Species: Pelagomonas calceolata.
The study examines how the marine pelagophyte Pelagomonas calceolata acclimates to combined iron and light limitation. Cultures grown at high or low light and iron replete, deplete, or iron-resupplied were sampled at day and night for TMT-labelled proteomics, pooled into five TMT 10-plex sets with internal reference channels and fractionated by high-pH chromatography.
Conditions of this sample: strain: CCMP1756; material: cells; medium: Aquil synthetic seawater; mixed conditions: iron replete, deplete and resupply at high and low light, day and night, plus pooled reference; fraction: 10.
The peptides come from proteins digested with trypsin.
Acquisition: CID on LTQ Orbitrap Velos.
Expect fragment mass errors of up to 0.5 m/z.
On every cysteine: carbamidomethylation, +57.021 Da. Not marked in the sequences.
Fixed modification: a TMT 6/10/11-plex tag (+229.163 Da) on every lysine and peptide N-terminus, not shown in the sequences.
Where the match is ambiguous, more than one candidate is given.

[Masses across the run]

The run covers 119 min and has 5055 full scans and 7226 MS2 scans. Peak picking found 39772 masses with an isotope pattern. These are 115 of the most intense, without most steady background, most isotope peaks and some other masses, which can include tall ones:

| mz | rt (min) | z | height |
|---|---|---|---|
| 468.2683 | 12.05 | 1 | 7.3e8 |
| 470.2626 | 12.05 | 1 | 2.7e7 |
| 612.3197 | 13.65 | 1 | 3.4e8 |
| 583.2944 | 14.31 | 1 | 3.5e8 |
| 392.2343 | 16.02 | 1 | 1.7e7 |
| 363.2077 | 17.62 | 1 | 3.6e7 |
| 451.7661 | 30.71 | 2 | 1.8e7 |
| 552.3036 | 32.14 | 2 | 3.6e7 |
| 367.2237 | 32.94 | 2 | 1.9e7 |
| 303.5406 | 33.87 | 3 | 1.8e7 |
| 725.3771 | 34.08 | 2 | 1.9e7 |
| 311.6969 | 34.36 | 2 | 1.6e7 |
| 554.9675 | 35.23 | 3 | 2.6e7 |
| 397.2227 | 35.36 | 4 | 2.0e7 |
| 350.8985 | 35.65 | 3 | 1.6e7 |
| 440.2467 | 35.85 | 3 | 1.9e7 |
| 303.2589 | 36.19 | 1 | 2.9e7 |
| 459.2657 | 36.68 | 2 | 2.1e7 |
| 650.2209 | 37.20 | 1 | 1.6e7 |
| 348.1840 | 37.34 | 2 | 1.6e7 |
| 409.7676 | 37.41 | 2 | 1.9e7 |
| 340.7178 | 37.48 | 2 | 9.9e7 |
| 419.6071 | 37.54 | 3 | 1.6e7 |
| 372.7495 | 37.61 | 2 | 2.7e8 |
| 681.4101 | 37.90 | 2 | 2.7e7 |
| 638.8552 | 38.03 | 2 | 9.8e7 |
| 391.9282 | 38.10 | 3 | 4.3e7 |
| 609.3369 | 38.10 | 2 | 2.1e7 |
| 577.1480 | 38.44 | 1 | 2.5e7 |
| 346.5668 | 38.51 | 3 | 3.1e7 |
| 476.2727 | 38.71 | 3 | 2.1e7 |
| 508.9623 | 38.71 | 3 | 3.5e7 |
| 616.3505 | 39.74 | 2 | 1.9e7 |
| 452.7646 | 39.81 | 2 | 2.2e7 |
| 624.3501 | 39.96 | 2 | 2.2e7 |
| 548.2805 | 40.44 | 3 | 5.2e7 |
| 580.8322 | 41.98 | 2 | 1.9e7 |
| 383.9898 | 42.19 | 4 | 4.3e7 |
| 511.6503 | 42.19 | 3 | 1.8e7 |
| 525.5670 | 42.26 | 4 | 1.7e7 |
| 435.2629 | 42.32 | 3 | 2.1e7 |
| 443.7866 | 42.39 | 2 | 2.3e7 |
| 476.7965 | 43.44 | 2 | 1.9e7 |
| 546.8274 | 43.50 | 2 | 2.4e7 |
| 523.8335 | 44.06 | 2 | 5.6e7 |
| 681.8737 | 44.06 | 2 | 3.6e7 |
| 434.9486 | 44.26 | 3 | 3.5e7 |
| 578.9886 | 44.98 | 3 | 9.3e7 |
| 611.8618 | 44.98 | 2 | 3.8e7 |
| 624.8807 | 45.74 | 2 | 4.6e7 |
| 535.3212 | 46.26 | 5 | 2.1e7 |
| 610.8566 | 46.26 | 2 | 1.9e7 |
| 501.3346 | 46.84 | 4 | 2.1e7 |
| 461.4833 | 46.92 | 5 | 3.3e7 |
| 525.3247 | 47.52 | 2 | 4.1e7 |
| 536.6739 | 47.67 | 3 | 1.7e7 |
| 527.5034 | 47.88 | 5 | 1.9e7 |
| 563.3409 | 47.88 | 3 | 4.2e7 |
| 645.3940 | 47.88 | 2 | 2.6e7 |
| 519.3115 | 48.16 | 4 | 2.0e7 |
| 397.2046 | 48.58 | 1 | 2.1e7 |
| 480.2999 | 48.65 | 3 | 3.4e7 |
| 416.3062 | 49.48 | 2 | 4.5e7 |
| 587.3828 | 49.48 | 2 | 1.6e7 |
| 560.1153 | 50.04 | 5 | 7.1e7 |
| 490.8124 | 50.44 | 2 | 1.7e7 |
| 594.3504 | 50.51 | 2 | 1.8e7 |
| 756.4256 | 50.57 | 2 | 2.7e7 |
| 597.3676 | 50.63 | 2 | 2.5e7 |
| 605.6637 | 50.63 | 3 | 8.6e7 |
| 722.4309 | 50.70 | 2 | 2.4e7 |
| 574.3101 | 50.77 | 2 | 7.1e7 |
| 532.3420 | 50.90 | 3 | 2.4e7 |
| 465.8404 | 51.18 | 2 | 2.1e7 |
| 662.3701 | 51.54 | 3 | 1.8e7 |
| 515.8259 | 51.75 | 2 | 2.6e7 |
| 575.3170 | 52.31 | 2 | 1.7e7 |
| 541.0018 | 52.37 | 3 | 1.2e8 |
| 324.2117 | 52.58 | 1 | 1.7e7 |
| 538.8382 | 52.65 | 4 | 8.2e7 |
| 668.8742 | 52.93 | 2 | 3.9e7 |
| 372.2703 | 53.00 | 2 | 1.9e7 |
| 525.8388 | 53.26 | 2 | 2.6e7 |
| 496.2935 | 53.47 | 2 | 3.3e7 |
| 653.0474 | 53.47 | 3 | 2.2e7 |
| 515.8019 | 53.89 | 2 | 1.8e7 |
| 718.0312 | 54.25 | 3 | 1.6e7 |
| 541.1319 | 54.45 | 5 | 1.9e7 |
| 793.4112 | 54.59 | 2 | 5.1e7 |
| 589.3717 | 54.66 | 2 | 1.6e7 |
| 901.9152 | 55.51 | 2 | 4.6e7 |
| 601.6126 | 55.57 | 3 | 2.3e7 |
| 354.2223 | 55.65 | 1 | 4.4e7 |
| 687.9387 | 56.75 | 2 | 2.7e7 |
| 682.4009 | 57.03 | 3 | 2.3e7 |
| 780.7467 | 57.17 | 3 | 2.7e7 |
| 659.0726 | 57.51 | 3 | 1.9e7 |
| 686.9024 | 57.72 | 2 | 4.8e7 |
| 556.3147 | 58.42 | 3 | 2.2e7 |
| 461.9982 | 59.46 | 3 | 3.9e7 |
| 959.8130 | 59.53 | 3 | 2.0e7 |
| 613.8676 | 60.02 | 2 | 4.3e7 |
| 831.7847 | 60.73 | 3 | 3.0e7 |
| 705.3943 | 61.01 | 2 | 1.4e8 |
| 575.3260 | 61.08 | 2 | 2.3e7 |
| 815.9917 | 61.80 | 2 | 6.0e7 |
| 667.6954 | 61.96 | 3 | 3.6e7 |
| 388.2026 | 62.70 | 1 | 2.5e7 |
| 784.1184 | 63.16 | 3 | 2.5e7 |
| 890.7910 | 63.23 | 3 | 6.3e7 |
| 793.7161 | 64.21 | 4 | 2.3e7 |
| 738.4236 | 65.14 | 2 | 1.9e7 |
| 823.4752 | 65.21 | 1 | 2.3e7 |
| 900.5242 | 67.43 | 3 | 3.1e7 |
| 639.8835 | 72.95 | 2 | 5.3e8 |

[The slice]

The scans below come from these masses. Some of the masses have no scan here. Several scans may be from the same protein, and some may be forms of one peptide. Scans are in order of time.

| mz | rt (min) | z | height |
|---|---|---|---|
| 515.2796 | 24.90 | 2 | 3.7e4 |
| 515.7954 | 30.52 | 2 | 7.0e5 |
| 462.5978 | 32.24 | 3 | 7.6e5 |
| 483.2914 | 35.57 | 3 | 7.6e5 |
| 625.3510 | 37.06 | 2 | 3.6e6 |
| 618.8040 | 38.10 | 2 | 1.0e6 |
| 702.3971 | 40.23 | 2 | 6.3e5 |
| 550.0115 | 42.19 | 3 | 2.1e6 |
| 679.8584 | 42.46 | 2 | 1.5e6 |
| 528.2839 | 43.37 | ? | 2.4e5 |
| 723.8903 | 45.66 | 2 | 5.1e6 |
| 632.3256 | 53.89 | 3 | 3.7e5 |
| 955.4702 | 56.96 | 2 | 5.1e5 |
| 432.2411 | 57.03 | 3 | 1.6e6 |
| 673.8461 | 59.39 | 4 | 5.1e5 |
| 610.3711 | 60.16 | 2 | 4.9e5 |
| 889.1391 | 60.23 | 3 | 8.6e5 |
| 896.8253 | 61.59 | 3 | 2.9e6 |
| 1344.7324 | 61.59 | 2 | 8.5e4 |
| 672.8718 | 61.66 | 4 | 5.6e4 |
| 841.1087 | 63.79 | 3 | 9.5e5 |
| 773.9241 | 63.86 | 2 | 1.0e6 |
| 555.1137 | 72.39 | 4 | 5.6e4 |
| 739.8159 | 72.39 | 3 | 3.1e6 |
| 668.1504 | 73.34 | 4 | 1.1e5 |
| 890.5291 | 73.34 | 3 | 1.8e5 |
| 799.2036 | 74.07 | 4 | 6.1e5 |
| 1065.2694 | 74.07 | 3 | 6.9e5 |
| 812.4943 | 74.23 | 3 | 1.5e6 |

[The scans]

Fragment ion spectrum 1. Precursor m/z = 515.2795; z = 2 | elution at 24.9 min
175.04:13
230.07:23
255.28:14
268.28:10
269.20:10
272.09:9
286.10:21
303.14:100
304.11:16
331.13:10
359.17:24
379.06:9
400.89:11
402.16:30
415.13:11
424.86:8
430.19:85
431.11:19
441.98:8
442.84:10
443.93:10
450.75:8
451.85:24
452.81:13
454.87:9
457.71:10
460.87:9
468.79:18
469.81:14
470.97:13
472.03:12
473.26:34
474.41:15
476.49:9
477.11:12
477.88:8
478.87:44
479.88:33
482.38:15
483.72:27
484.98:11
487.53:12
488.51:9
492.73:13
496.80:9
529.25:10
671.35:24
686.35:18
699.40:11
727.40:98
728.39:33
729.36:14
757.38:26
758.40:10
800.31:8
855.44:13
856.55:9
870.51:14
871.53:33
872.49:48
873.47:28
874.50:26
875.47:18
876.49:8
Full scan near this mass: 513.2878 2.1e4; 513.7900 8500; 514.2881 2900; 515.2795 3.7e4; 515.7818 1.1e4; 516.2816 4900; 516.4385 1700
First choice: EAAPEQR, highly likely
Protein: RING-type domain-containing protein (PECAL_4P17410, A0A8J2SU41)
Interpreted peaks:
| m/z | ion |
|---|---|
| 175.04 | y1+ |
| 303.14 | y2+ |
| 529.25 | y4+ |
| 671.35 | y6+ |
| 359.17 | b1+ |
| 430.19 | b2+ |
| 727.40 | b5+ |
| 855.44 | b6+ |
| 286.10 | y2-NH3+ |
| 415.13 | y3-NH3+ |
| 331.13 | a1+ |
| 402.16 | a2+ |
| 473.26 | a3+ |
| 431.11 | b2+ M+1 |
| 728.39 | b5+ M+1 |
| 856.55 | b6+ M+1 |

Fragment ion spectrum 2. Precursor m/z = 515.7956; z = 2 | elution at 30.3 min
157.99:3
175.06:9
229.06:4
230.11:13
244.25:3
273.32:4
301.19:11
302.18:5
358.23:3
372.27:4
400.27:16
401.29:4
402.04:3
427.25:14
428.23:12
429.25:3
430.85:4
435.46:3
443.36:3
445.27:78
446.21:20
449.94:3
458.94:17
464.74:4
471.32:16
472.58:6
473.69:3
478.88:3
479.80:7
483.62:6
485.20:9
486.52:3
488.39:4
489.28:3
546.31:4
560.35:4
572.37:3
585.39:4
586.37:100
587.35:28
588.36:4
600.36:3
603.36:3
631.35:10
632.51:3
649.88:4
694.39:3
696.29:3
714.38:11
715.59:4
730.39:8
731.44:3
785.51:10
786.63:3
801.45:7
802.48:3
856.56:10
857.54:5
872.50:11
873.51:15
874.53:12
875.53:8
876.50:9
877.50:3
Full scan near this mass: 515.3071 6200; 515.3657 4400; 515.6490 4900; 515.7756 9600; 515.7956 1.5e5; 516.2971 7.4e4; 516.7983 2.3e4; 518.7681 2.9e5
First choice: AVADQAAR, almost certain
Protein: DNA topoisomerase 2 (PECAL_1P14800, A0A8J2S5V5)
Interpreted peaks:
| m/z | ion |
|---|---|
| 175.06 | y1+ |
| 445.27 | y4+ |
| 560.35 | y5+ |
| 631.35 | y6+ |
| 730.39 | y7+ |
| 301.19 | b1+ |
| 400.27 | b2+ |
| 471.32 | b3+ |
| 586.37 | b4+ |
| 714.38 | b5+ |
| 785.51 | b6+ |
| 856.56 | b7+ |
| 427.25 | y4-H2O+ |
| 273.32 | a1+ |
| 372.27 | a2+ |
| 443.36 | a3+ |
| 401.29 | b2+ M+1 |
| 446.21 | y4+ M+1 |
| 587.35 | b4+ M+1 |
| 632.51 | y6+ M+1 |
| 731.44 | y7+ M+1 |
| 786.63 | b6+ M+1 |
| 857.54 | b7+ M+1 |

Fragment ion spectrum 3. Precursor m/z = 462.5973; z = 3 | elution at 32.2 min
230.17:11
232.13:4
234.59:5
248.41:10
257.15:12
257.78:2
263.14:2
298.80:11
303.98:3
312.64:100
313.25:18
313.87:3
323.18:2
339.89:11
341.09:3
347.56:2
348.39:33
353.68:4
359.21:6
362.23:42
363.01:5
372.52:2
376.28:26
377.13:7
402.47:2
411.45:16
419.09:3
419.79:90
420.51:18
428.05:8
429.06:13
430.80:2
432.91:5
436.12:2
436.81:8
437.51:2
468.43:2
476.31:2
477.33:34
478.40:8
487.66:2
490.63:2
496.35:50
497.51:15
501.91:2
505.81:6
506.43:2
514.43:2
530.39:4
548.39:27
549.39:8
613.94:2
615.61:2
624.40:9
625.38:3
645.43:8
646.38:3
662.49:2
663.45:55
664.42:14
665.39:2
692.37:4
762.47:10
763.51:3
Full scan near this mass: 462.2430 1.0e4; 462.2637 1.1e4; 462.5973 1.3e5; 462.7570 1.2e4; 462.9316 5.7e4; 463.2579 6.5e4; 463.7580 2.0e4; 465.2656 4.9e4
First choice: EHQVDATK, almost certain
Protein: EF-hand domain-containing protein (PCAL00307_LOCUS11139, A0A7S3ZVW3)
Interpreted peaks:
| m/z | ion |
|---|---|
| 376.28 | y1+ |
| 477.33 | y2+ |
| 548.39 | y3+ |
| 663.45 | y4+ |
| 762.47 | y5+ |
| 514.43 | y7++ |
| 359.21 | b1+ |
| 496.35 | b2+ |
| 624.40 | b3+ |
| 312.64 | b3++ |
| 362.23 | b4++ |
| 419.79 | b5++ |
| 530.39 | y3-H2O+ |
| 436.81 | y6-H2O++ |
| 377.13 | y1+ M+1 |
| 478.40 | y2+ M+1 |
| 497.51 | b2+ M+1 |
| 549.39 | y3+ M+1 |
| 625.38 | b3+ M+1 |
| 664.42 | y4+ M+1 |
| 763.51 | y5+ M+1 |

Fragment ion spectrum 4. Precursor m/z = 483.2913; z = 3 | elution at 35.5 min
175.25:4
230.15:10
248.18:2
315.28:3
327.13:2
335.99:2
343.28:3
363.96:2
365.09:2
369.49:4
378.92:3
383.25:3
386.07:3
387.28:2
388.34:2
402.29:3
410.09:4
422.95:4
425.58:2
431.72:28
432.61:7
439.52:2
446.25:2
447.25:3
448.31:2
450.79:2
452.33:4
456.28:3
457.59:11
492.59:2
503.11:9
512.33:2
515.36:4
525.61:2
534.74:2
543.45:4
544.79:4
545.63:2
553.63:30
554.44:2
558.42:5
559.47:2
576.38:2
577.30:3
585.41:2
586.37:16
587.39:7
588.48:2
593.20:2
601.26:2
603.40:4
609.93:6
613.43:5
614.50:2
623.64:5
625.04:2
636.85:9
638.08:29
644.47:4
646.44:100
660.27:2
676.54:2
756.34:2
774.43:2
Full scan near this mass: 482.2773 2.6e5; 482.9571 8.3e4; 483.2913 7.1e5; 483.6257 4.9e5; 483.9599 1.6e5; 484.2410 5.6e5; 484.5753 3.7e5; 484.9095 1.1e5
First choice: INETSAAKR, highly likely
Protein: Tim44-like domain-containing protein (PCAL00307_LOCUS17523, A0A7S4EBQ1)
Interpreted peaks:
| m/z | ion |
|---|---|
| 175.25 | y1+ |
| 603.40 | y3+ |
| 431.72 | y6++ |
| 553.63 | y8++ |
| 343.28 | b1+ |
| 457.59 | b2+ |
| 586.37 | b3+ |
| 315.28 | a1+ |
| 558.42 | a3+ |
| 587.39 | b3+ M+1 |

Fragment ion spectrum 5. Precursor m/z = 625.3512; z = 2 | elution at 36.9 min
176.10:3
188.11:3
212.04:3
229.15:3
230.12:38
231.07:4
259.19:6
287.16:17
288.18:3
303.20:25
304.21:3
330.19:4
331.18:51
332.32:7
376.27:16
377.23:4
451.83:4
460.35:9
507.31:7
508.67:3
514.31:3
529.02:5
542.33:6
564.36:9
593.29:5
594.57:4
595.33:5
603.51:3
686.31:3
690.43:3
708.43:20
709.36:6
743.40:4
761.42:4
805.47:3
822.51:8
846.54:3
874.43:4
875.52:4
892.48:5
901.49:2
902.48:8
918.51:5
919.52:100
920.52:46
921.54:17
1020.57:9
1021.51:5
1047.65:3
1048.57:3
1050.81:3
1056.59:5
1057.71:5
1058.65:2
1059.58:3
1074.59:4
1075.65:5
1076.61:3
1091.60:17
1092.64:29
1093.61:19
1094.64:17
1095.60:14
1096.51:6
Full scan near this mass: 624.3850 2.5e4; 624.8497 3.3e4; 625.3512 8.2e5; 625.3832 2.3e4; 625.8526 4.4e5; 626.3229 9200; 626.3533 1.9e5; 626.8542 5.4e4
First choice: TPNSGGMK, almost certain
Protein: lactoylglutathione lyase (PCAL00307_LOCUS9127, A0A7S3ZU01)
Interpreted peaks:
| m/z | ion |
|---|---|
| 376.27 | y1+ |
| 507.31 | y2+ |
| 564.36 | y3+ |
| 708.43 | y5+ |
| 822.51 | y6+ |
| 919.52 | y7+ |
| 460.35 | y7++ |
| 331.18 | b1+ |
| 542.33 | b3+ |
| 686.31 | b5+ |
| 743.40 | b6+ |
| 874.43 | b7+ |
| 690.43 | y5-H2O+ |
| 805.47 | y6-NH3+ |
| 901.49 | y7-H2O+ |
| 902.48 | y7-NH3+ |
| 303.20 | a1+ |
| 514.31 | a3+ |
| 377.23 | y1+ M+1 |
| 709.36 | y5+ M+1 |
| 920.52 | y7+ M+1 |

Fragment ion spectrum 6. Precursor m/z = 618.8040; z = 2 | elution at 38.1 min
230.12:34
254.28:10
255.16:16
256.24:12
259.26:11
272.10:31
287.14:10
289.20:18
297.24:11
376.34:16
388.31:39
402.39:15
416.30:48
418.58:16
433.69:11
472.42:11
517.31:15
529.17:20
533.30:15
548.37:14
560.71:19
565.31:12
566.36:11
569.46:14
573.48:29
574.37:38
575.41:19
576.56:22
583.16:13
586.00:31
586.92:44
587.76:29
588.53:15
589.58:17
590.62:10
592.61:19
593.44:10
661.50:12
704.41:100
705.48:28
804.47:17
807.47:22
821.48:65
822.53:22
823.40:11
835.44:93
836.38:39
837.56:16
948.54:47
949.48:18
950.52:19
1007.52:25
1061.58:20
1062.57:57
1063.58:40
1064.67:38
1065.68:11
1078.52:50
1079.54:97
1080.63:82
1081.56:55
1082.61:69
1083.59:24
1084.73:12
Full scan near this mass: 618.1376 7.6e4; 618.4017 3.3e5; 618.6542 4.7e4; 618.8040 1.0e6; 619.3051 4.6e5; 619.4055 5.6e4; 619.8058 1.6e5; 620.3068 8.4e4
First choice: GECQMINR, almost certain
Protein: Uncharacterized protein (PCAL00307_LOCUS22655, A0A7S4A8R9)
Interpreted peaks:
| m/z | ion |
|---|---|
| 289.20 | y2+ |
| 402.39 | y3+ |
| 533.30 | y4+ |
| 661.50 | y5+ |
| 821.48 | y6+ |
| 950.52 | y7+ |
| 287.14 | b1+ |
| 416.30 | b2+ |
| 704.41 | b4+ |
| 835.44 | b5+ |
| 948.54 | b6+ |
| 1062.57 | b7+ |
| 259.26 | a1+ |
| 388.31 | a2+ |
| 548.37 | a3+ |
| 807.47 | a5+ |
| 705.48 | b4+ M+1 |
| 822.53 | y6+ M+1 |
| 836.38 | b5+ M+1 |
| 949.48 | b6+ M+1 |
| 1063.58 | b7+ M+1 |

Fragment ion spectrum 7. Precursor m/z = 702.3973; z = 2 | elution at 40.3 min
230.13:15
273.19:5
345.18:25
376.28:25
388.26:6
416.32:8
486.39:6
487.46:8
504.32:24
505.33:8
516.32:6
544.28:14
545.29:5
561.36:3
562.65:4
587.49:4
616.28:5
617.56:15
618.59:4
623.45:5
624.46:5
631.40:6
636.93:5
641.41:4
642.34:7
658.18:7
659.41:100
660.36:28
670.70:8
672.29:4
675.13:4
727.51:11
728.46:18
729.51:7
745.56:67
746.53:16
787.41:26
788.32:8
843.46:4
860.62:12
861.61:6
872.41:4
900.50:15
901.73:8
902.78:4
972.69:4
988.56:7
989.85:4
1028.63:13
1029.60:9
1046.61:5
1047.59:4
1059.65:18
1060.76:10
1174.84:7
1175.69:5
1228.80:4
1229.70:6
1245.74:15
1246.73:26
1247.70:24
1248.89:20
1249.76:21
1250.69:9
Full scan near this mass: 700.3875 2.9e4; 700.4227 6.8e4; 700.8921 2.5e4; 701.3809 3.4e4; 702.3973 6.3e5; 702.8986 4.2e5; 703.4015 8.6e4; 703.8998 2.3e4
First choice: DAQDQIQK, almost certain
Protein: Ribosome recycling factor domain-containing protein (PCAL00307_LOCUS14139, A0A7S3ZZ80)
Interpreted peaks:
| m/z | ion |
|---|---|
| 376.28 | y1+ |
| 504.32 | y2+ |
| 617.56 | y3+ |
| 745.56 | y4+ |
| 860.62 | y5+ |
| 988.56 | y6+ |
| 1059.65 | y7+ |
| 345.18 | b1+ |
| 416.32 | b2+ |
| 544.28 | b3+ |
| 659.41 | b4+ |
| 787.41 | b5+ |
| 900.50 | b6+ |
| 1028.63 | b7+ |
| 486.39 | y2-H2O+ |
| 727.51 | y4-H2O+ |
| 728.46 | y4-NH3+ |
| 843.46 | y5-NH3+ |
| 641.41 | b4-H2O+ |
| 642.34 | b4-NH3+ |
| 388.26 | a2+ |
| 516.32 | a3+ |
| 631.40 | a4+ |
| 505.33 | y2+ M+1 |
| 545.29 | b3+ M+1 |
| 618.59 | y3+ M+1 |
| 660.36 | b4+ M+1 |
| 729.51 | y4-NH3+ M+1 |
| 746.53 | y4+ M+1 |
| 788.32 | b5+ M+1 |
| 861.61 | y5+ M+1 |
| 1029.60 | b7+ M+1 |
| 1060.76 | y7+ M+1 |

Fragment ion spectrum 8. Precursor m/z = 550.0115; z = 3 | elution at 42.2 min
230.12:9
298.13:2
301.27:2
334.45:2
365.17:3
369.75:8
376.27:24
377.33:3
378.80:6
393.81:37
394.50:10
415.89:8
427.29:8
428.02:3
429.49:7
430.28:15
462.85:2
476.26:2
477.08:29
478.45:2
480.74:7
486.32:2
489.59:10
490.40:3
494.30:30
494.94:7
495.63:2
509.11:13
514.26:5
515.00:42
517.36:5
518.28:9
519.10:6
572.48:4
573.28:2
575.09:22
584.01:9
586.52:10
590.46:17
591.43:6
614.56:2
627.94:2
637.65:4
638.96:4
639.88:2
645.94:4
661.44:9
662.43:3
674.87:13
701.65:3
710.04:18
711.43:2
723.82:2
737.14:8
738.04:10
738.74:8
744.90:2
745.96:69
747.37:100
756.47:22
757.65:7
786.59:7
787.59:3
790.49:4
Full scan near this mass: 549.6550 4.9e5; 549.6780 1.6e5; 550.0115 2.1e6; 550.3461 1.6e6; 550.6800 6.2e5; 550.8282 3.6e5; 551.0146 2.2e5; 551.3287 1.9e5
First choice: AAKEEALTK, almost certain
Protein: Clathrin light chain (PECAL_6P08520, A0A8J2X4P2)
Interpreted peaks:
| m/z | ion |
|---|---|
| 376.27 | y1+ |
| 477.08 | y2+ |
| 590.46 | y3+ |
| 661.44 | y4+ |
| 790.49 | y5+ |
| 638.96 | y7++ |
| 674.87 | y8++ |
| 301.27 | b1+ |
| 494.30 | b5++ |
| 586.52 | b7++ |
| 377.33 | y1+ M+1 |
| 591.43 | y3+ M+1 |
| 662.43 | y4+ M+1 |

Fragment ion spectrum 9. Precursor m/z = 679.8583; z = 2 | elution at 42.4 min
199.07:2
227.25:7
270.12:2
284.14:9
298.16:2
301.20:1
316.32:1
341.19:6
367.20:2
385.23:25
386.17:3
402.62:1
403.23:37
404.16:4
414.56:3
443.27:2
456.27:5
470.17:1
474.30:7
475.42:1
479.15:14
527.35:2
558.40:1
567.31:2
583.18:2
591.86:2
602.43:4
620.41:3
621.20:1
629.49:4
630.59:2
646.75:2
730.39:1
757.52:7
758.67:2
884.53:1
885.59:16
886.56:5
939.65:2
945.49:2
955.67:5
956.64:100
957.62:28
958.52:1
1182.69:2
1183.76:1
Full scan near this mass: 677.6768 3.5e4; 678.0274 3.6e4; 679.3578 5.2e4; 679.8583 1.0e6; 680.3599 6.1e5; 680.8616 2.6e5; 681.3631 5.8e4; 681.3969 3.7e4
First choice: AISGAQQAPEGT, almost certain
Protein: peptidyl-tRNA hydrolase (PCAL00307_LOCUS20228, A0A7S4ED74)
Interpreted peaks:
| m/z | ion |
|---|---|
| 403.23 | y4+ |
| 474.30 | y5+ |
| 602.43 | y6+ |
| 414.56 | b2+ |
| 629.49 | b5+ |
| 757.52 | b6+ |
| 885.59 | b7+ |
| 956.64 | b8+ |
| 1182.69 | b10+ |
| 385.23 | y4-H2O+ |
| 456.27 | y5-H2O+ |
| 939.65 | b8-NH3+ |
| 386.17 | y4-H2O+ M+1 |
| 404.16 | y4+ M+1 |
| 475.42 | y5+ M+1 |
| 630.59 | b5+ M+1 |
| 758.67 | b6+ M+1 |
| 886.56 | b7+ M+1 |
| 957.62 | b8+ M+1 |
| 1183.76 | b10+ M+1 |

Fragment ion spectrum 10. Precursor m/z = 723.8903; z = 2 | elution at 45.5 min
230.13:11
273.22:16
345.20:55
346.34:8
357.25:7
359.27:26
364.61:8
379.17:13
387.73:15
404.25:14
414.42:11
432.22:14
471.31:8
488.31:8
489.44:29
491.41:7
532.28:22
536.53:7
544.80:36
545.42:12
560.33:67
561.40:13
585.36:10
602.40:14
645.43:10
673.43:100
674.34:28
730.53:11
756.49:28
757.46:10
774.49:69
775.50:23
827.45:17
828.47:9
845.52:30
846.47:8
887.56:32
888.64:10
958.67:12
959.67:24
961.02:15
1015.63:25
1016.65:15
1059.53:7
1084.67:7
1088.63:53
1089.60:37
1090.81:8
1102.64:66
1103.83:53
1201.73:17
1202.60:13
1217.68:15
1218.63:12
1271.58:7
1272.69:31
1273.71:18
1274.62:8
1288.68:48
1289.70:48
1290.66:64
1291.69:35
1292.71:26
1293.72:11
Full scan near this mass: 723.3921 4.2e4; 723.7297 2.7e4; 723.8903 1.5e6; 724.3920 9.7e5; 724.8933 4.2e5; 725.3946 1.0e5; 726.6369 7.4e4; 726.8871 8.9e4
First choice: DSGALTANEIAR, almost certain
Protein: Uncharacterized protein (PECAL_1P20170, A0A8J2S8X9)
Interpreted peaks:
| m/z | ion |
|---|---|
| 359.27 | y3+ |
| 488.31 | y4+ |
| 602.40 | y5+ |
| 774.49 | y7+ |
| 387.73 | y7++ |
| 887.56 | y8+ |
| 958.67 | y9+ |
| 1015.63 | y10+ |
| 1102.64 | y11+ |
| 345.20 | b1+ |
| 432.22 | b2+ |
| 489.44 | b3+ |
| 560.33 | b4+ |
| 845.52 | b7+ |
| 959.67 | b8+ |
| 1088.63 | b9+ |
| 1201.73 | b10+ |
| 1272.69 | b11+ |
| 585.36 | y5-NH3+ |
| 1084.67 | y11-H2O+ |
| 827.45 | b7-H2O+ |
| 404.25 | a2+ |
| 532.28 | a4+ |
| 645.43 | a5+ |
| 673.43 | y6+ or b5+ |
| 756.49 | b6-H2O+ or y7-H2O+ |
| 561.40 | b4+ M+1 |
| 775.50 | y7+ M+1 |
| 828.47 | b7-H2O+ M+1 |
| 846.47 | b7+ M+1 |
| 888.64 | y8+ M+1 |
| 1016.65 | y10+ M+1 |
| 1089.60 | b9+ M+1 |
| 1103.83 | y11+ M+1 |
| 1202.60 | b10+ M+1 |
| 1273.71 | b11+ M+1 |

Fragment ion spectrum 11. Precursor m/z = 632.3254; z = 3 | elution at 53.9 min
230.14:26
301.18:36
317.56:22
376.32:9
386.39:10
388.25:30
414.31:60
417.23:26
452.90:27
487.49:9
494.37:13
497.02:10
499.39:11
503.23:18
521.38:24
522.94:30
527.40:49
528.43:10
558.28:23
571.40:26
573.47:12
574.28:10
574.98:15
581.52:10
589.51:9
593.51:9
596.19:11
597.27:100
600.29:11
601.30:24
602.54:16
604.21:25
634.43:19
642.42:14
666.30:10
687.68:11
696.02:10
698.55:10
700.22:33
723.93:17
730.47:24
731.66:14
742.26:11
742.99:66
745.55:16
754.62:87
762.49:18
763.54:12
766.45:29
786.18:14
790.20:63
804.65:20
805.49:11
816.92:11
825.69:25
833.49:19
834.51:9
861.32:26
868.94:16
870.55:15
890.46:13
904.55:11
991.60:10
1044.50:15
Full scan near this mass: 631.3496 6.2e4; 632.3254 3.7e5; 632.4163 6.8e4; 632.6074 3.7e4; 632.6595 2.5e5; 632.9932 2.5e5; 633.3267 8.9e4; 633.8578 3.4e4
First choice: FSGIQAATCENVAAAR, almost certain
Protein: RpiB/LacA/LacB family sugar-phosphate isomerase (PECAL_4P13920, A0A8J2X0X1)
Interpreted peaks:
| m/z | ion |
|---|---|
| 388.25 | y4+ |
| 601.30 | y6+ |
| 301.18 | y6++ |
| 730.47 | y7+ |
| 890.46 | y8+ |
| 991.60 | y9+ |
| 521.38 | b3+ |
| 634.43 | b4+ |
| 762.49 | b5+ |
| 833.49 | b6+ |
| 904.55 | b7+ |
| 754.62 | b12++ |
| 790.20 | b13++ |
| 825.69 | b14++ |
| 494.37 | b8-H2O++ |
| 696.02 | b11-H2O++ |
| 487.49 | y5+ or y9-H2O++ |
| 745.55 | b12-H2O++ or b5-NH3+ |
| 731.66 | y7+ M+1 |
| 834.51 | b6+ M+1 |

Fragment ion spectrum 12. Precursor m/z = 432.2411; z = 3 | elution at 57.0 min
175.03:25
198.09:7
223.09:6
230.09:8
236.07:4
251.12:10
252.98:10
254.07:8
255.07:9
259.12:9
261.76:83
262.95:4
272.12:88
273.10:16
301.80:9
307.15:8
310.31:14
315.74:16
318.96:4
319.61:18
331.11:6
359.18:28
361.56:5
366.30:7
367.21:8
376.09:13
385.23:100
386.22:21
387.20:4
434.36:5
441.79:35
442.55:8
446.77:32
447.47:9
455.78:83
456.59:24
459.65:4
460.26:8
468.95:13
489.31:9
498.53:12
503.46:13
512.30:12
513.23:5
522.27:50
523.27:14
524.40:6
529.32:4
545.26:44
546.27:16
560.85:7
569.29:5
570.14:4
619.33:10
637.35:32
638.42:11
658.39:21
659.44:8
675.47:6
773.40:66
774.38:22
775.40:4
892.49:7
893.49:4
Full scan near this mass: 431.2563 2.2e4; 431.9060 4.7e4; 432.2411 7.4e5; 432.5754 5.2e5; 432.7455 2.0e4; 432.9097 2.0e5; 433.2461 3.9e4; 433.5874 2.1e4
First choice: EWLDHLPR, almost certain
Protein: EF-hand domain-containing protein (PCAL00307_LOCUS11139, A0A7S3ZVW3)
Interpreted peaks:
| m/z | ion |
|---|---|
| 175.03 | y1+ |
| 272.12 | y2+ |
| 385.23 | y3+ |
| 522.27 | y4+ |
| 261.76 | y4++ |
| 637.35 | y5+ |
| 319.61 | y5++ |
| 376.09 | y6++ |
| 251.12 | y6+++ |
| 468.95 | y7++ |
| 359.18 | b1+ |
| 545.26 | b2+ |
| 658.39 | b3+ |
| 773.40 | b4+ |
| 455.78 | b5++ |
| 512.30 | b6++ |
| 560.85 | b7++ |
| 619.33 | y5-H2O+ |
| 310.31 | y5-H2O++ |
| 892.49 | b5-H2O+ |
| 446.77 | b5-H2O++ |
| 503.46 | b6-H2O++ |
| 331.11 | a1+ |
| 386.22 | y3+ M+1 |
| 523.27 | y4+ M+1 |
| 546.27 | b2+ M+1 |
| 638.42 | y5+ M+1 |
| 659.44 | b3+ M+1 |
| 774.38 | b4+ M+1 |
| 893.49 | b5-H2O+ M+1 |

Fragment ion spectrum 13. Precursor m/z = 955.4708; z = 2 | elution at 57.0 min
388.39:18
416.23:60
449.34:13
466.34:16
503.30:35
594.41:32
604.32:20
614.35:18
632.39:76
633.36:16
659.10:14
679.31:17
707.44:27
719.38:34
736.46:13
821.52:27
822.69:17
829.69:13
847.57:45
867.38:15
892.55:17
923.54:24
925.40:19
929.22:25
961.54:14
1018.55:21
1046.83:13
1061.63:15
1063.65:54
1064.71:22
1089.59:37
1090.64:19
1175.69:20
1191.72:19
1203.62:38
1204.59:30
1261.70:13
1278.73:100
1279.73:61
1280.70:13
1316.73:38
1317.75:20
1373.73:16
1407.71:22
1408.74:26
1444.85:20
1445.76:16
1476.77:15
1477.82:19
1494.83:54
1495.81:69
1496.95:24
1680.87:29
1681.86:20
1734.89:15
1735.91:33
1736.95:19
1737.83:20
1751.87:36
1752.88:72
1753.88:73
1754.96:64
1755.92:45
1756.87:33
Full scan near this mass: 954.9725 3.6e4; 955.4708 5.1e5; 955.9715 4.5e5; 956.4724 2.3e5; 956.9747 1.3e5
First choice: WSESQNGANLGAFGSR, almost certain
Protein: HSF-type DNA-binding domain-containing protein (PCAL00307_LOCUS7264, A0A7S3ZRT8)
Interpreted peaks:
| m/z | ion |
|---|---|
| 466.34 | y4+ |
| 594.41 | y6+ |
| 707.44 | y7+ |
| 821.52 | y8+ |
| 892.55 | y9+ |
| 1063.65 | y11+ |
| 1191.72 | y12+ |
| 1278.73 | y13+ |
| 1407.71 | y14+ |
| 1494.83 | y15+ |
| 416.23 | b1+ |
| 503.30 | b2+ |
| 632.39 | b3+ |
| 719.38 | b4+ |
| 847.57 | b5+ |
| 961.54 | b6+ |
| 1018.55 | b7+ |
| 1089.59 | b8+ |
| 1203.62 | b9+ |
| 1316.73 | b10+ |
| 1373.73 | b11+ |
| 1444.85 | b12+ |
| 1735.91 | b15+ |
| 449.34 | y4-NH3+ |
| 1261.70 | y13-NH3+ |
| 1476.77 | y15-H2O+ |
| 1477.82 | y15-NH3+ |
| 614.35 | b3-H2O+ |
| 388.39 | a1+ |
| 604.32 | a3+ |
| 1061.63 | a8+ |
| 1175.69 | a9+ |
| 633.36 | b3+ M+1 |
| 822.69 | y8+ M+1 |
| 1064.71 | y11+ M+1 |
| 1090.64 | b8+ M+1 |
| 1204.59 | b9+ M+1 |
| 1279.73 | y13+ M+1 |
| 1317.75 | b10+ M+1 |
| 1445.76 | b12+ M+1 |
| 1736.95 | b15+ M+1 |

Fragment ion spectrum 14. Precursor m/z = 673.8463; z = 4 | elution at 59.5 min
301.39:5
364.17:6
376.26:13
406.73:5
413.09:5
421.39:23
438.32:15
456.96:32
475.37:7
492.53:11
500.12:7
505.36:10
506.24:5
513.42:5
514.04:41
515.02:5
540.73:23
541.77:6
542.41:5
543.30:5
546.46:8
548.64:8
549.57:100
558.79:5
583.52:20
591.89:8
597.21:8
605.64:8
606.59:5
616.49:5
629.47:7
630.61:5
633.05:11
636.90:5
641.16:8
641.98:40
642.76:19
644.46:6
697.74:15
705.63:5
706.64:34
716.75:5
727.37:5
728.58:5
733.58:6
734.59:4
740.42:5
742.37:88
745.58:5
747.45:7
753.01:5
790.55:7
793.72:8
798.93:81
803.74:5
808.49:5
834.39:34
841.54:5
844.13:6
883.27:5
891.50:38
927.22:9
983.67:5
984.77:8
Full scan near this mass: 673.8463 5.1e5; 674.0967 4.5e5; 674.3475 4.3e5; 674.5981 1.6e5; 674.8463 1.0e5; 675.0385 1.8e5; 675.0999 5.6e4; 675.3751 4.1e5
First choice: AHCENANALAEWLNGHEAVK, almost certain
Protein: O-acetylhomoserine aminocarboxypropyltransferase (PECAL_5P19090, A0A8J2X287)
Interpreted peaks:
| m/z | ion |
|---|---|
| 376.26 | y1+ |
| 475.37 | y2+ |
| 546.46 | y3+ |
| 492.53 | y7++ |
| 706.64 | y10++ |
| 742.37 | y11++ |
| 834.39 | y13++ |
| 301.39 | b1+ |
| 438.32 | b2+ |
| 727.37 | b4+ |
| 841.54 | b5+ |
| 421.39 | b5++ |
| 456.96 | b6++ |
| 514.04 | b7++ |
| 549.57 | b8++ |
| 641.16 | b10++ |
| 798.93 | b12++ or y12++ |

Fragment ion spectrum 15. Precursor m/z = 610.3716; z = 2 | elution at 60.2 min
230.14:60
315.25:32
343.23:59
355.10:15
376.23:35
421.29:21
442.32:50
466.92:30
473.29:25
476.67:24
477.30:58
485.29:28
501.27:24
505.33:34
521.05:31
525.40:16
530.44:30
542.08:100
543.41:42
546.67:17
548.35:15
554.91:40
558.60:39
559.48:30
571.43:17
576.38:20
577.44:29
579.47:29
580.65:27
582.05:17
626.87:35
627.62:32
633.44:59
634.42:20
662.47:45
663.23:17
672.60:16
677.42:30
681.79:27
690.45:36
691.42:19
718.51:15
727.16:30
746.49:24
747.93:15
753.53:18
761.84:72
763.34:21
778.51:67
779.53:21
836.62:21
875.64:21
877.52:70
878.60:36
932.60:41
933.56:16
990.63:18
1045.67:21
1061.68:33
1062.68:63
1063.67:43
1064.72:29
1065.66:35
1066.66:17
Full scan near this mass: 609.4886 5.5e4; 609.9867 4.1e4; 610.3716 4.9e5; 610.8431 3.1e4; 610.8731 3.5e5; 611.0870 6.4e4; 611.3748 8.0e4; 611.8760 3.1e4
First choice: LVTFANGIR, almost certain
Protein: DNA topoisomerase 2 (PECAL_1P14800, A0A8J2S5V5)
Interpreted peaks:
| m/z | ion |
|---|---|
| 230.14 | y4++ |
| 530.44 | y5+ |
| 677.42 | y6+ |
| 778.51 | y7+ |
| 877.52 | y8+ |
| 343.23 | b1+ |
| 442.32 | b2+ |
| 543.41 | b3+ |
| 690.45 | b4+ |
| 875.64 | b6+ |
| 932.60 | b7+ |
| 1045.67 | b8+ |
| 525.40 | b3-H2O+ |
| 315.25 | a1+ |
| 691.42 | b4+ M+1 |
| 779.53 | y7+ M+1 |
| 878.60 | y8+ M+1 |
| 933.56 | b7+ M+1 |

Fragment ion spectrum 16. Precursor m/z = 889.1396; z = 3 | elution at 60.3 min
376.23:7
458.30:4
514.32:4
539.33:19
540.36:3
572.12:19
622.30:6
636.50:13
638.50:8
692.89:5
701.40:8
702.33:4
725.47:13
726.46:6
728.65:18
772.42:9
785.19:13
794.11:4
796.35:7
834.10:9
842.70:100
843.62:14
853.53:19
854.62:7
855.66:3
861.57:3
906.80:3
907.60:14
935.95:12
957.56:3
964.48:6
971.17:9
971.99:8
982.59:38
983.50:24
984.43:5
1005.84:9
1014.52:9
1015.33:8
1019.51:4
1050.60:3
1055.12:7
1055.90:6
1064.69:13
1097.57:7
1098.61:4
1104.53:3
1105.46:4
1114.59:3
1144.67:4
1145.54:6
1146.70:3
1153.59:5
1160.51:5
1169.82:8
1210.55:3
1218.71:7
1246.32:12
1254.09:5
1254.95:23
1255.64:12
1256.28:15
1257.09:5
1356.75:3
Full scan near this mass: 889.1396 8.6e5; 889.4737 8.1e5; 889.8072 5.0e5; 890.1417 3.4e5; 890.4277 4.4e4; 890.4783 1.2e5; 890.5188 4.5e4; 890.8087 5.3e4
First choice: VENEAVRDELALDEGASVYK, almost certain
Protein: Prefoldin subunit 6 (PECAL_6P04310, A0A8J2SZE8)
Interpreted peaks:
| m/z | ion |
|---|---|
| 376.23 | y1+ |
| 539.33 | y2+ |
| 638.50 | y3+ |
| 725.47 | y4+ |
| 853.53 | y6+ |
| 982.59 | y7+ |
| 1097.57 | y8+ |
| 1104.53 | y18++ |
| 458.30 | b2+ |
| 701.40 | b4+ |
| 772.42 | b5+ |
| 514.32 | b7++ |
| 572.12 | b8++ |
| 636.50 | b9++ |
| 728.65 | b11++ |
| 785.19 | b12++ |
| 842.70 | b13++ |
| 935.95 | b15++ |
| 971.17 | b16++ |
| 1014.52 | b17++ |
| 1145.54 | b19++ |
| 964.48 | y7-H2O+ |
| 1114.59 | a8+ |
| 540.36 | y2+ M+1 |
| 702.33 | b4+ M+1 |
| 726.46 | y4+ M+1 |
| 854.62 | y6+ M+1 |
| 983.50 | y7+ M+1 |
| 1098.61 | y8+ M+1 |

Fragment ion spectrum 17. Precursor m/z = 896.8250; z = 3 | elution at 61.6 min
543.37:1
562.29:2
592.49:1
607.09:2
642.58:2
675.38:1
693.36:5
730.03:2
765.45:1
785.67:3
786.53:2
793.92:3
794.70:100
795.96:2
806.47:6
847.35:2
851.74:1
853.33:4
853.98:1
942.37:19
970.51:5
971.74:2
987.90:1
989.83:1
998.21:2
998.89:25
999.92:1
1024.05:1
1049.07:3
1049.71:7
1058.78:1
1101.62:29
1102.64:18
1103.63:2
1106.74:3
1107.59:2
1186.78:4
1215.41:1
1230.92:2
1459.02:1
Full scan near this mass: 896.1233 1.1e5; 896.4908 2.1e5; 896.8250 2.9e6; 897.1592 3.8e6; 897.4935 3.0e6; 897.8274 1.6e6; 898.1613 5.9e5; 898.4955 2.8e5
First choice: IEAVGSGSGATAKPVVITDCGQL, almost certain
Protein: Peptidyl-prolyl cis-trans isomerase (PCAL00307_LOCUS17464, A0A7S4A347)
Interpreted peaks:
| m/z | ion |
|---|---|
| 693.36 | y6+ |
| 806.47 | y7+ |
| 1101.62 | y10+ |
| 730.03 | y11++ |
| 794.70 | b13++ |
| 942.37 | b16++ |
| 998.89 | b17++ |
| 1049.07 | b18++ |
| 1106.74 | b19++ |
| 1186.78 | b20++ |
| 785.67 | b13-H2O++ |
| 1102.64 | y10+ M+1 |

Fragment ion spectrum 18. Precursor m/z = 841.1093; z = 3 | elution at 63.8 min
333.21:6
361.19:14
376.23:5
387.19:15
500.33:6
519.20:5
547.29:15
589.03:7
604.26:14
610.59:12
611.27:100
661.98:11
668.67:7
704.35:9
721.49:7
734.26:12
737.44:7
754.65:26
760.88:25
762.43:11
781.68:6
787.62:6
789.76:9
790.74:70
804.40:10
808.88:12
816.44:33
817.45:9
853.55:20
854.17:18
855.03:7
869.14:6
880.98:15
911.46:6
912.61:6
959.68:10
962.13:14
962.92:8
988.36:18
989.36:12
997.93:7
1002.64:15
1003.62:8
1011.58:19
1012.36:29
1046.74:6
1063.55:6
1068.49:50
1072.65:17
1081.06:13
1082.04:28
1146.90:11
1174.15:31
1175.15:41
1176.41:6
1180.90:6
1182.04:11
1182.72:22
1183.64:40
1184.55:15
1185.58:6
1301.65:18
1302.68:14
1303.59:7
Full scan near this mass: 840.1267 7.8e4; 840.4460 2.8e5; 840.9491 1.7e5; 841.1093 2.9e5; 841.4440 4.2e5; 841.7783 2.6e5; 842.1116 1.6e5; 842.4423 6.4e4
First choice: MWGPDGELADTKYVIPDR, almost certain
Protein: EF-hand domain-containing protein (PCAL00307_LOCUS11139, A0A7S3ZVW3)
Interpreted peaks:
| m/z | ion |
|---|---|
| 387.19 | y3+ |
| 500.33 | y4+ |
| 762.43 | y6+ |
| 611.27 | y8++ |
| 668.67 | y9++ |
| 704.35 | y10++ |
| 760.88 | y11++ |
| 853.55 | y13++ |
| 911.46 | y14++ |
| 959.68 | y15++ |
| 988.36 | y16++ |
| 1081.06 | y17++ |
| 361.19 | b1+ |
| 547.29 | b2+ |
| 604.26 | b3+ |
| 816.44 | b5+ |
| 1301.65 | b10+ |
| 962.13 | b13++ |
| 1011.58 | b14++ |
| 1068.49 | b15++ |
| 1174.15 | b17++ |
| 333.21 | a1+ |
| 1002.64 | b14-H2O++ or b7+ |
| 817.45 | b5+ M+1 |
| 1302.68 | b10+ M+1 |

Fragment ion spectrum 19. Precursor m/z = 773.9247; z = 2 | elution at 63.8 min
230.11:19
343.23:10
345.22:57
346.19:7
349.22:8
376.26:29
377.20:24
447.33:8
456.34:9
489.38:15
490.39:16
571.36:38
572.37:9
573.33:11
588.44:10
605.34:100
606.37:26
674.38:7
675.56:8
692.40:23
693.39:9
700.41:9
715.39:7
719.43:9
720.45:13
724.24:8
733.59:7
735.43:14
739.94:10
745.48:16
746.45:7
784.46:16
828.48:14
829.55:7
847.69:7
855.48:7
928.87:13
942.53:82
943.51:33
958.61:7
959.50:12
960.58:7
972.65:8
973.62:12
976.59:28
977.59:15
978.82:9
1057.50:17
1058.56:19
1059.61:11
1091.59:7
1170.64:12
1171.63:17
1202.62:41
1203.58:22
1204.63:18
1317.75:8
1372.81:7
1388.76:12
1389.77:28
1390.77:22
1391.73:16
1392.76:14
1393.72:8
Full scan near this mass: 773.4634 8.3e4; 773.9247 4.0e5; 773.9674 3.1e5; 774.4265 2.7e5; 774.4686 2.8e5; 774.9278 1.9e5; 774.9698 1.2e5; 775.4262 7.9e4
First choice: FLDSAPLNDGLR, almost certain
Protein: HSF-type DNA-binding domain-containing protein (PCAL00307_LOCUS7264, A0A7S3ZRT8)
Interpreted peaks:
| m/z | ion |
|---|---|
| 345.22 | y3+ |
| 784.46 | y7+ |
| 855.48 | y8+ |
| 942.53 | y9+ |
| 1057.50 | y10+ |
| 1170.64 | y11+ |
| 377.20 | b1+ |
| 490.39 | b2+ |
| 605.34 | b3+ |
| 692.40 | b4+ |
| 973.62 | b7+ |
| 1202.62 | b9+ |
| 1372.81 | b11+ |
| 674.38 | b4-H2O+ |
| 745.48 | b5-H2O+ |
| 349.22 | a1+ |
| 735.43 | a5+ |
| 606.37 | b3+ M+1 |
| 693.39 | b4+ M+1 |
| 746.45 | b5-H2O+ M+1 |
| 943.51 | y9+ M+1 |
| 1203.58 | b9+ M+1 |

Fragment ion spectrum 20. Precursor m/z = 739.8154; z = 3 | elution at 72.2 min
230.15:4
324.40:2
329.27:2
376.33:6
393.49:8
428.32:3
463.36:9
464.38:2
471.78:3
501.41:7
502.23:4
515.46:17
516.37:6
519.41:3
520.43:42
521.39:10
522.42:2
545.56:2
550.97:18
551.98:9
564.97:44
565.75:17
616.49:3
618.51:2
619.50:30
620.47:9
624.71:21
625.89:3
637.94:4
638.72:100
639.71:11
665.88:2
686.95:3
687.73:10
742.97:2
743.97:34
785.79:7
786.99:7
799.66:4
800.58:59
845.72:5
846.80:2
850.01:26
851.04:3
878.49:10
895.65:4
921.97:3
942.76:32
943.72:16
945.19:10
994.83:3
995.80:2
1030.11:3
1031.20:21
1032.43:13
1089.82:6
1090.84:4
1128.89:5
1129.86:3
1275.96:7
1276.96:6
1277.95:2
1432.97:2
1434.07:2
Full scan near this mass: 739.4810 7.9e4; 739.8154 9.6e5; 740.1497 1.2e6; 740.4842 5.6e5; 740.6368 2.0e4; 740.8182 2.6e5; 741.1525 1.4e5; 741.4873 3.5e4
First choice: VVKPFVFPLLVGSK, almost certain
Protein: Receptor expression-enhancing protein (PCAL00307_LOCUS15523, A0A6S8WG89)
Interpreted peaks:
| m/z | ion |
|---|---|
| 376.33 | y1+ |
| 463.36 | y2+ |
| 520.43 | y3+ |
| 619.50 | y4+ |
| 845.72 | y6+ |
| 942.76 | y7+ |
| 471.78 | y7++ |
| 1089.82 | y8+ |
| 545.56 | y8++ |
| 1432.97 | y11+ |
| 895.65 | y12++ |
| 945.19 | y13++ |
| 329.27 | b1+ |
| 428.32 | b2+ |
| 785.79 | b3+ |
| 393.49 | b3++ |
| 515.46 | b5++ |
| 1128.89 | b6+ |
| 564.97 | b6++ |
| 1275.96 | b7+ |
| 638.72 | b7++ |
| 686.95 | b8++ |
| 743.97 | b9++ |
| 850.01 | b11++ |
| 878.49 | b12++ |
| 921.97 | b13++ |
| 624.71 | y13-H2O+++ |
| 464.38 | y2+ M+1 |
| 521.39 | y3+ M+1 |
| 620.47 | y4+ M+1 |
| 846.80 | y6+ M+1 |
| 943.72 | y7+ M+1 |
| 1090.84 | y8+ M+1 |
| 1129.86 | b6+ M+1 |
| 1276.96 | b7+ M+1 |
| 1434.07 | y11+ M+1 |

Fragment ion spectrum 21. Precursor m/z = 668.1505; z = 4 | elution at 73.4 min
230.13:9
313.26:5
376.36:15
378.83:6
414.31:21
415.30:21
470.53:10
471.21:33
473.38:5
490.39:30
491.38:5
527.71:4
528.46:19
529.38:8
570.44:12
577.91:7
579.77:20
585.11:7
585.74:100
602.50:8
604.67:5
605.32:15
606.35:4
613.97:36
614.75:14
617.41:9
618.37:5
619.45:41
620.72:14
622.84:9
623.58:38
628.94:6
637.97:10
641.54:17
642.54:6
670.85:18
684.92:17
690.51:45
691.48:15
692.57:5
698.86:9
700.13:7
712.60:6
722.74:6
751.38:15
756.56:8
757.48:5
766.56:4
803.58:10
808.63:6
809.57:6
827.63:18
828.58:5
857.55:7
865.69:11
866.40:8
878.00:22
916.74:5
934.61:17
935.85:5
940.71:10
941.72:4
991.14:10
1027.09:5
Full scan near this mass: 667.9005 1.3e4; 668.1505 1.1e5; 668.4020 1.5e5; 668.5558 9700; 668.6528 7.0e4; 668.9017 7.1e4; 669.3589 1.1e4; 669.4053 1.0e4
First choice: AAVVADALNDGIGKLLAENK, almost certain
Protein: EF-hand domain-containing protein (PCAL00307_LOCUS11139, A0A7S3ZVW3)
Interpreted peaks:
| m/z | ion |
|---|---|
| 376.36 | y1+ |
| 490.39 | y2+ |
| 619.45 | y3+ |
| 690.51 | y4+ |
| 803.58 | y5+ |
| 916.74 | y6+ |
| 722.74 | y9++ |
| 751.38 | y10++ |
| 808.63 | y11++ |
| 865.69 | y12++ |
| 570.44 | b4+ |
| 641.54 | b5+ |
| 756.56 | b6+ |
| 827.63 | b7+ |
| 414.31 | b7++ |
| 940.71 | b8+ |
| 585.74 | b10++ |
| 613.97 | b11++ |
| 698.86 | b13++ |
| 878.00 | b14++ |
| 473.38 | y2-NH3+ |
| 602.50 | y3-NH3+ |
| 623.58 | b5-H2O+ |
| 471.21 | b3+ or b8++ |
| 491.38 | y2+ M+1 |
| 642.54 | b5+ M+1 |
| 691.48 | y4+ M+1 |
| 757.48 | b6+ M+1 |
| 828.58 | b7+ M+1 |
| 941.72 | b8+ M+1 |

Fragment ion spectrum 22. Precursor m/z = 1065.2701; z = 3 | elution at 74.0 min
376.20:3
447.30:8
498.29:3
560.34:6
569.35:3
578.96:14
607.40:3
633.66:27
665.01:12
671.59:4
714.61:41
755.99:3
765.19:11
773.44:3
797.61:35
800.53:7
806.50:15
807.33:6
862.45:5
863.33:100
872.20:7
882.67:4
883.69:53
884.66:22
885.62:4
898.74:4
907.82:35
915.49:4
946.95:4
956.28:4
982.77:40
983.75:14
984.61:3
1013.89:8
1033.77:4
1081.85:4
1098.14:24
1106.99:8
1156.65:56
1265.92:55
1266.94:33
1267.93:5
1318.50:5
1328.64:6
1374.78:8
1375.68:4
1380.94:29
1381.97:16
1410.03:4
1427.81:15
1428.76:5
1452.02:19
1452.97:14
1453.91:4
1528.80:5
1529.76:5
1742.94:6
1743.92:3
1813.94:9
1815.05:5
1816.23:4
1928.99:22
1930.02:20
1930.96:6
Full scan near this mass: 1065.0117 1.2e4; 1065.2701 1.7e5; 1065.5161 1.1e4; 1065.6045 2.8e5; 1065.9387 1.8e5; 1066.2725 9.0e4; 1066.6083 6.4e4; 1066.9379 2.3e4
First choice: VAAAEEDQLGDVTTLADPSVVPLLIAK, almost certain
Protein: Acetyl-coenzyme A synthetase (PCAL00307_LOCUS9557, A0A7S4E786)
Interpreted peaks:
| m/z | ion |
|---|---|
| 376.20 | y1+ |
| 447.30 | y2+ |
| 560.34 | y3+ |
| 883.69 | y6+ |
| 982.77 | y7+ |
| 1081.85 | y8+ |
| 1265.92 | y10+ |
| 633.66 | y10++ |
| 1380.94 | y11+ |
| 1452.02 | y12+ |
| 671.59 | b5+ |
| 800.53 | b6+ |
| 915.49 | b7+ |
| 1156.65 | b9+ |
| 578.96 | b9++ |
| 607.40 | b10++ |
| 1328.64 | b11+ |
| 665.01 | b11++ |
| 1427.81 | b12+ |
| 714.61 | b12++ |
| 1528.80 | b13+ |
| 765.19 | b13++ |
| 1742.94 | b15+ |
| 872.20 | b15++ |
| 1813.94 | b16+ |
| 907.82 | b16++ |
| 1928.99 | b17+ |
| 1106.99 | b20++ |
| 1410.03 | b26++ |
| 755.99 | b13-H2O++ |
| 806.50 | b14-H2O++ |
| 863.33 | b15-H2O++ |
| 898.74 | b16-H2O++ |
| 956.28 | b17-H2O++ |
| 884.66 | y6+ M+1 |
| 983.75 | y7+ M+1 |
| 1266.94 | y10+ M+1 |
| 1381.97 | y11+ M+1 |
| 1428.76 | b12+ M+1 |
| 1452.97 | y12+ M+1 |
| 1529.76 | b13+ M+1 |
| 1743.92 | b15+ M+1 |
| 1815.05 | b16+ M+1 |
| 1930.02 | b17+ M+1 |

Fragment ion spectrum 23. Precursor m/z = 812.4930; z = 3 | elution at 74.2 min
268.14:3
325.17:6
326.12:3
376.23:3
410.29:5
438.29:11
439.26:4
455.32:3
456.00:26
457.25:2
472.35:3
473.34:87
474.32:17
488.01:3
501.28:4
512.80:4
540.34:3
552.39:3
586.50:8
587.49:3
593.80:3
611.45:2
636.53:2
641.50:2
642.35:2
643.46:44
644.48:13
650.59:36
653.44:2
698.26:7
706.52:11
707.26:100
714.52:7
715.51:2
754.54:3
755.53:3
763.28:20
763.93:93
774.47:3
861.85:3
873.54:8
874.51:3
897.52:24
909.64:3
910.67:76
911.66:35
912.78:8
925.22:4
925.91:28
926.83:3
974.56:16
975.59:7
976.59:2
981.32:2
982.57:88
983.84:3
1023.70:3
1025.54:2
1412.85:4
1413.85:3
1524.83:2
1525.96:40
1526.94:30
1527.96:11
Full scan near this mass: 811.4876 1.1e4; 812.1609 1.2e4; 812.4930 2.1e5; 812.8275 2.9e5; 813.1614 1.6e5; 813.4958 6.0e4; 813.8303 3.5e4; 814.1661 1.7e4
First choice: SAIGPFATPDLLIPVAGLPK, almost certain
Protein: Acetyl-coenzyme A synthetase (PCAL00307_LOCUS9557, A0A7S4E786)
Interpreted peaks:
| m/z | ion |
|---|---|
| 376.23 | y1+ |
| 473.34 | y2+ |
| 586.50 | y3+ |
| 643.46 | y4+ |
| 714.52 | y5+ |
| 910.67 | y7+ |
| 456.00 | y7++ |
| 1023.70 | y8+ |
| 501.28 | b3+ |
| 873.54 | b7+ |
| 974.56 | b8+ |
| 593.80 | b10++ |
| 650.59 | b11++ |
| 1412.85 | b12+ |
| 707.26 | b12++ |
| 1525.96 | b13+ |
| 763.93 | b13++ |
| 897.52 | b16++ |
| 925.91 | b17++ |
| 982.57 | b18++ |
| 455.32 | y2-H2O+ |
| 540.34 | b4-H2O+ |
| 754.54 | b13-H2O++ |
| 774.47 | a6+ |
| 474.32 | y2+ M+1 |
| 587.49 | y3+ M+1 |
| 644.48 | y4+ M+1 |
| 715.51 | y5+ M+1 |
| 874.51 | b7+ M+1 |
| 911.66 | y7+ M+1 |
| 975.59 | b8+ M+1 |
| 1413.85 | b12+ M+1 |
| 1526.94 | b13+ M+1 |

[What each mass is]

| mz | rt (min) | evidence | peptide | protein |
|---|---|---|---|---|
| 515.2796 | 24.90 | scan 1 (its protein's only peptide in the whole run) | EAAPEQR | RING-type domain-containing protein (A0A8J2SU41) (rests on one peptide) |
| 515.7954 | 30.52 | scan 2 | AVADQAAR | DNA topoisomerase 2 (A0A8J2S5V5) |
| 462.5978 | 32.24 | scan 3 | EHQVDATK | EF-hand domain-containing protein (A0A7S3ZVW3) |
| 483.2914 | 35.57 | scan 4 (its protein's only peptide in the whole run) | INETSAAKR | Tim44-like domain-containing protein (A0A7S4EBQ1) (rests on one peptide) |
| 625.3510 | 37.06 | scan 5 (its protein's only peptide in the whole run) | TPNSGGMK | lactoylglutathione lyase (A0A7S3ZU01) (rests on one peptide) |
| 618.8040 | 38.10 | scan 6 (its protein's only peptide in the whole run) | GECQMINR | Uncharacterized protein (A0A7S4A8R9) (rests on one peptide) |
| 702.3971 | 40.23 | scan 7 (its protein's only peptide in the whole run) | DAQDQIQK | Ribosome recycling factor domain-containing protein (A0A7S3ZZ80) (rests on one peptide) |
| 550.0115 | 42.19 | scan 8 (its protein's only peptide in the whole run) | AAKEEALTK | Clathrin light chain (A0A8J2X4P2) (rests on one peptide) |
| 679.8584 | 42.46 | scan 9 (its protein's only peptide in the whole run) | AISGAQQAPEGT | peptidyl-tRNA hydrolase (A0A7S4ED74) (rests on one peptide) |
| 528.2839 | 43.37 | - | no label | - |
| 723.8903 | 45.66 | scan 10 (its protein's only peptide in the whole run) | DSGALTANEIAR | Uncharacterized protein (A0A8J2S8X9) (rests on one peptide) |
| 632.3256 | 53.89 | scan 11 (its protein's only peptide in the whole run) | FSGIQAATCENVAAAR | RpiB/LacA/LacB family sugar-phosphate isomerase (A0A8J2X0X1) (rests on one peptide) |
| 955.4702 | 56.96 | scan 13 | WSESQNGANLGAFGSR | HSF-type DNA-binding domain-containing protein (A0A7S3ZRT8) |
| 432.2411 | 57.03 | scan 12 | EWLDHLPR | EF-hand domain-containing protein (A0A7S3ZVW3) |
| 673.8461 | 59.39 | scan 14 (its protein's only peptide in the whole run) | AHCENANALAEWLNGHEAVK | O-acetylhomoserine aminocarboxypropyltransferase (A0A8J2X287) (rests on one peptide) |
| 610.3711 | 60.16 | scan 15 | LVTFANGIR | DNA topoisomerase 2 (A0A8J2S5V5) |
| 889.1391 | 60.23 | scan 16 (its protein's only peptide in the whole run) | VENEAVRDELALDEGASVYK | Prefoldin subunit 6 (A0A8J2SZE8) (rests on one peptide) |
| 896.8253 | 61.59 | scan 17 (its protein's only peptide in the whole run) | IEAVGSGSGATAKPVVITDCGQL | Peptidyl-prolyl cis-trans isomerase (A0A7S4A347) (rests on one peptide) |
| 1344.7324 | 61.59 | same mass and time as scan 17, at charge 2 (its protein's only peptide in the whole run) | IEAVGSGSGATAKPVVITDCGQL | Peptidyl-prolyl cis-trans isomerase (A0A7S4A347) (rests on one peptide) |
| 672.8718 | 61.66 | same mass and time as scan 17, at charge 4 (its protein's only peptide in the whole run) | IEAVGSGSGATAKPVVITDCGQL | Peptidyl-prolyl cis-trans isomerase (A0A7S4A347) (rests on one peptide) |
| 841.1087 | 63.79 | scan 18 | MWGPDGELADTKYVIPDR | EF-hand domain-containing protein (A0A7S3ZVW3) |
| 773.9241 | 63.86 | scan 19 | FLDSAPLNDGLR | HSF-type DNA-binding domain-containing protein (A0A7S3ZRT8) |
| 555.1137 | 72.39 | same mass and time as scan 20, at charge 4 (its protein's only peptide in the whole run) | VVKPFVFPLLVGSK | Receptor expression-enhancing protein (A0A6S8WG89) (rests on one peptide) |
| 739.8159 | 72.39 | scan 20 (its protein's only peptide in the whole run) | VVKPFVFPLLVGSK | Receptor expression-enhancing protein (A0A6S8WG89) (rests on one peptide) |
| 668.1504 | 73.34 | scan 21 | AAVVADALNDGIGKLLAENK | EF-hand domain-containing protein (A0A7S3ZVW3) |
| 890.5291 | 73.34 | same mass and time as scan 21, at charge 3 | AAVVADALNDGIGKLLAENK | EF-hand domain-containing protein (A0A7S3ZVW3) |
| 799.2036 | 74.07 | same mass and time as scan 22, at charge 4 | VAAAEEDQLGDVTTLADPSVVPLLIAK | Acetyl-coenzyme A synthetase (A0A7S4E786) |
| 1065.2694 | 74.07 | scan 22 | VAAAEEDQLGDVTTLADPSVVPLLIAK | Acetyl-coenzyme A synthetase (A0A7S4E786) |
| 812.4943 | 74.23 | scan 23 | SAIGPFATPDLLIPVAGLPK | Acetyl-coenzyme A synthetase (A0A7S4E786) |

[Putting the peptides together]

- Scans 2 and 15: 2 peptides of DNA topoisomerase 2 (PECAL_1P14800, A0A8J2S5V5). These scans cover residues 303-311 and 404-411 of its 669 residues.
- Scans 3, 12, 18 and 21: 4 peptides of EF-hand domain-containing protein (PCAL00307_LOCUS11139, A0A7S3ZVW3). These scans cover residues 98-105, 423-430, 503-520 and 767-786 of its 898 residues.
- Scans 13 and 19: 2 peptides of HSF-type DNA-binding domain-containing protein (PCAL00307_LOCUS7264, A0A7S3ZRT8). These scans cover residues 299-310 and 375-390 of its 463 residues.
- Scans 22 and 23: 2 peptides of Acetyl-coenzyme A synthetase (PCAL00307_LOCUS9557, A0A7S4E786). These scans cover residues 589-608 and 622-648 of its 656 residues.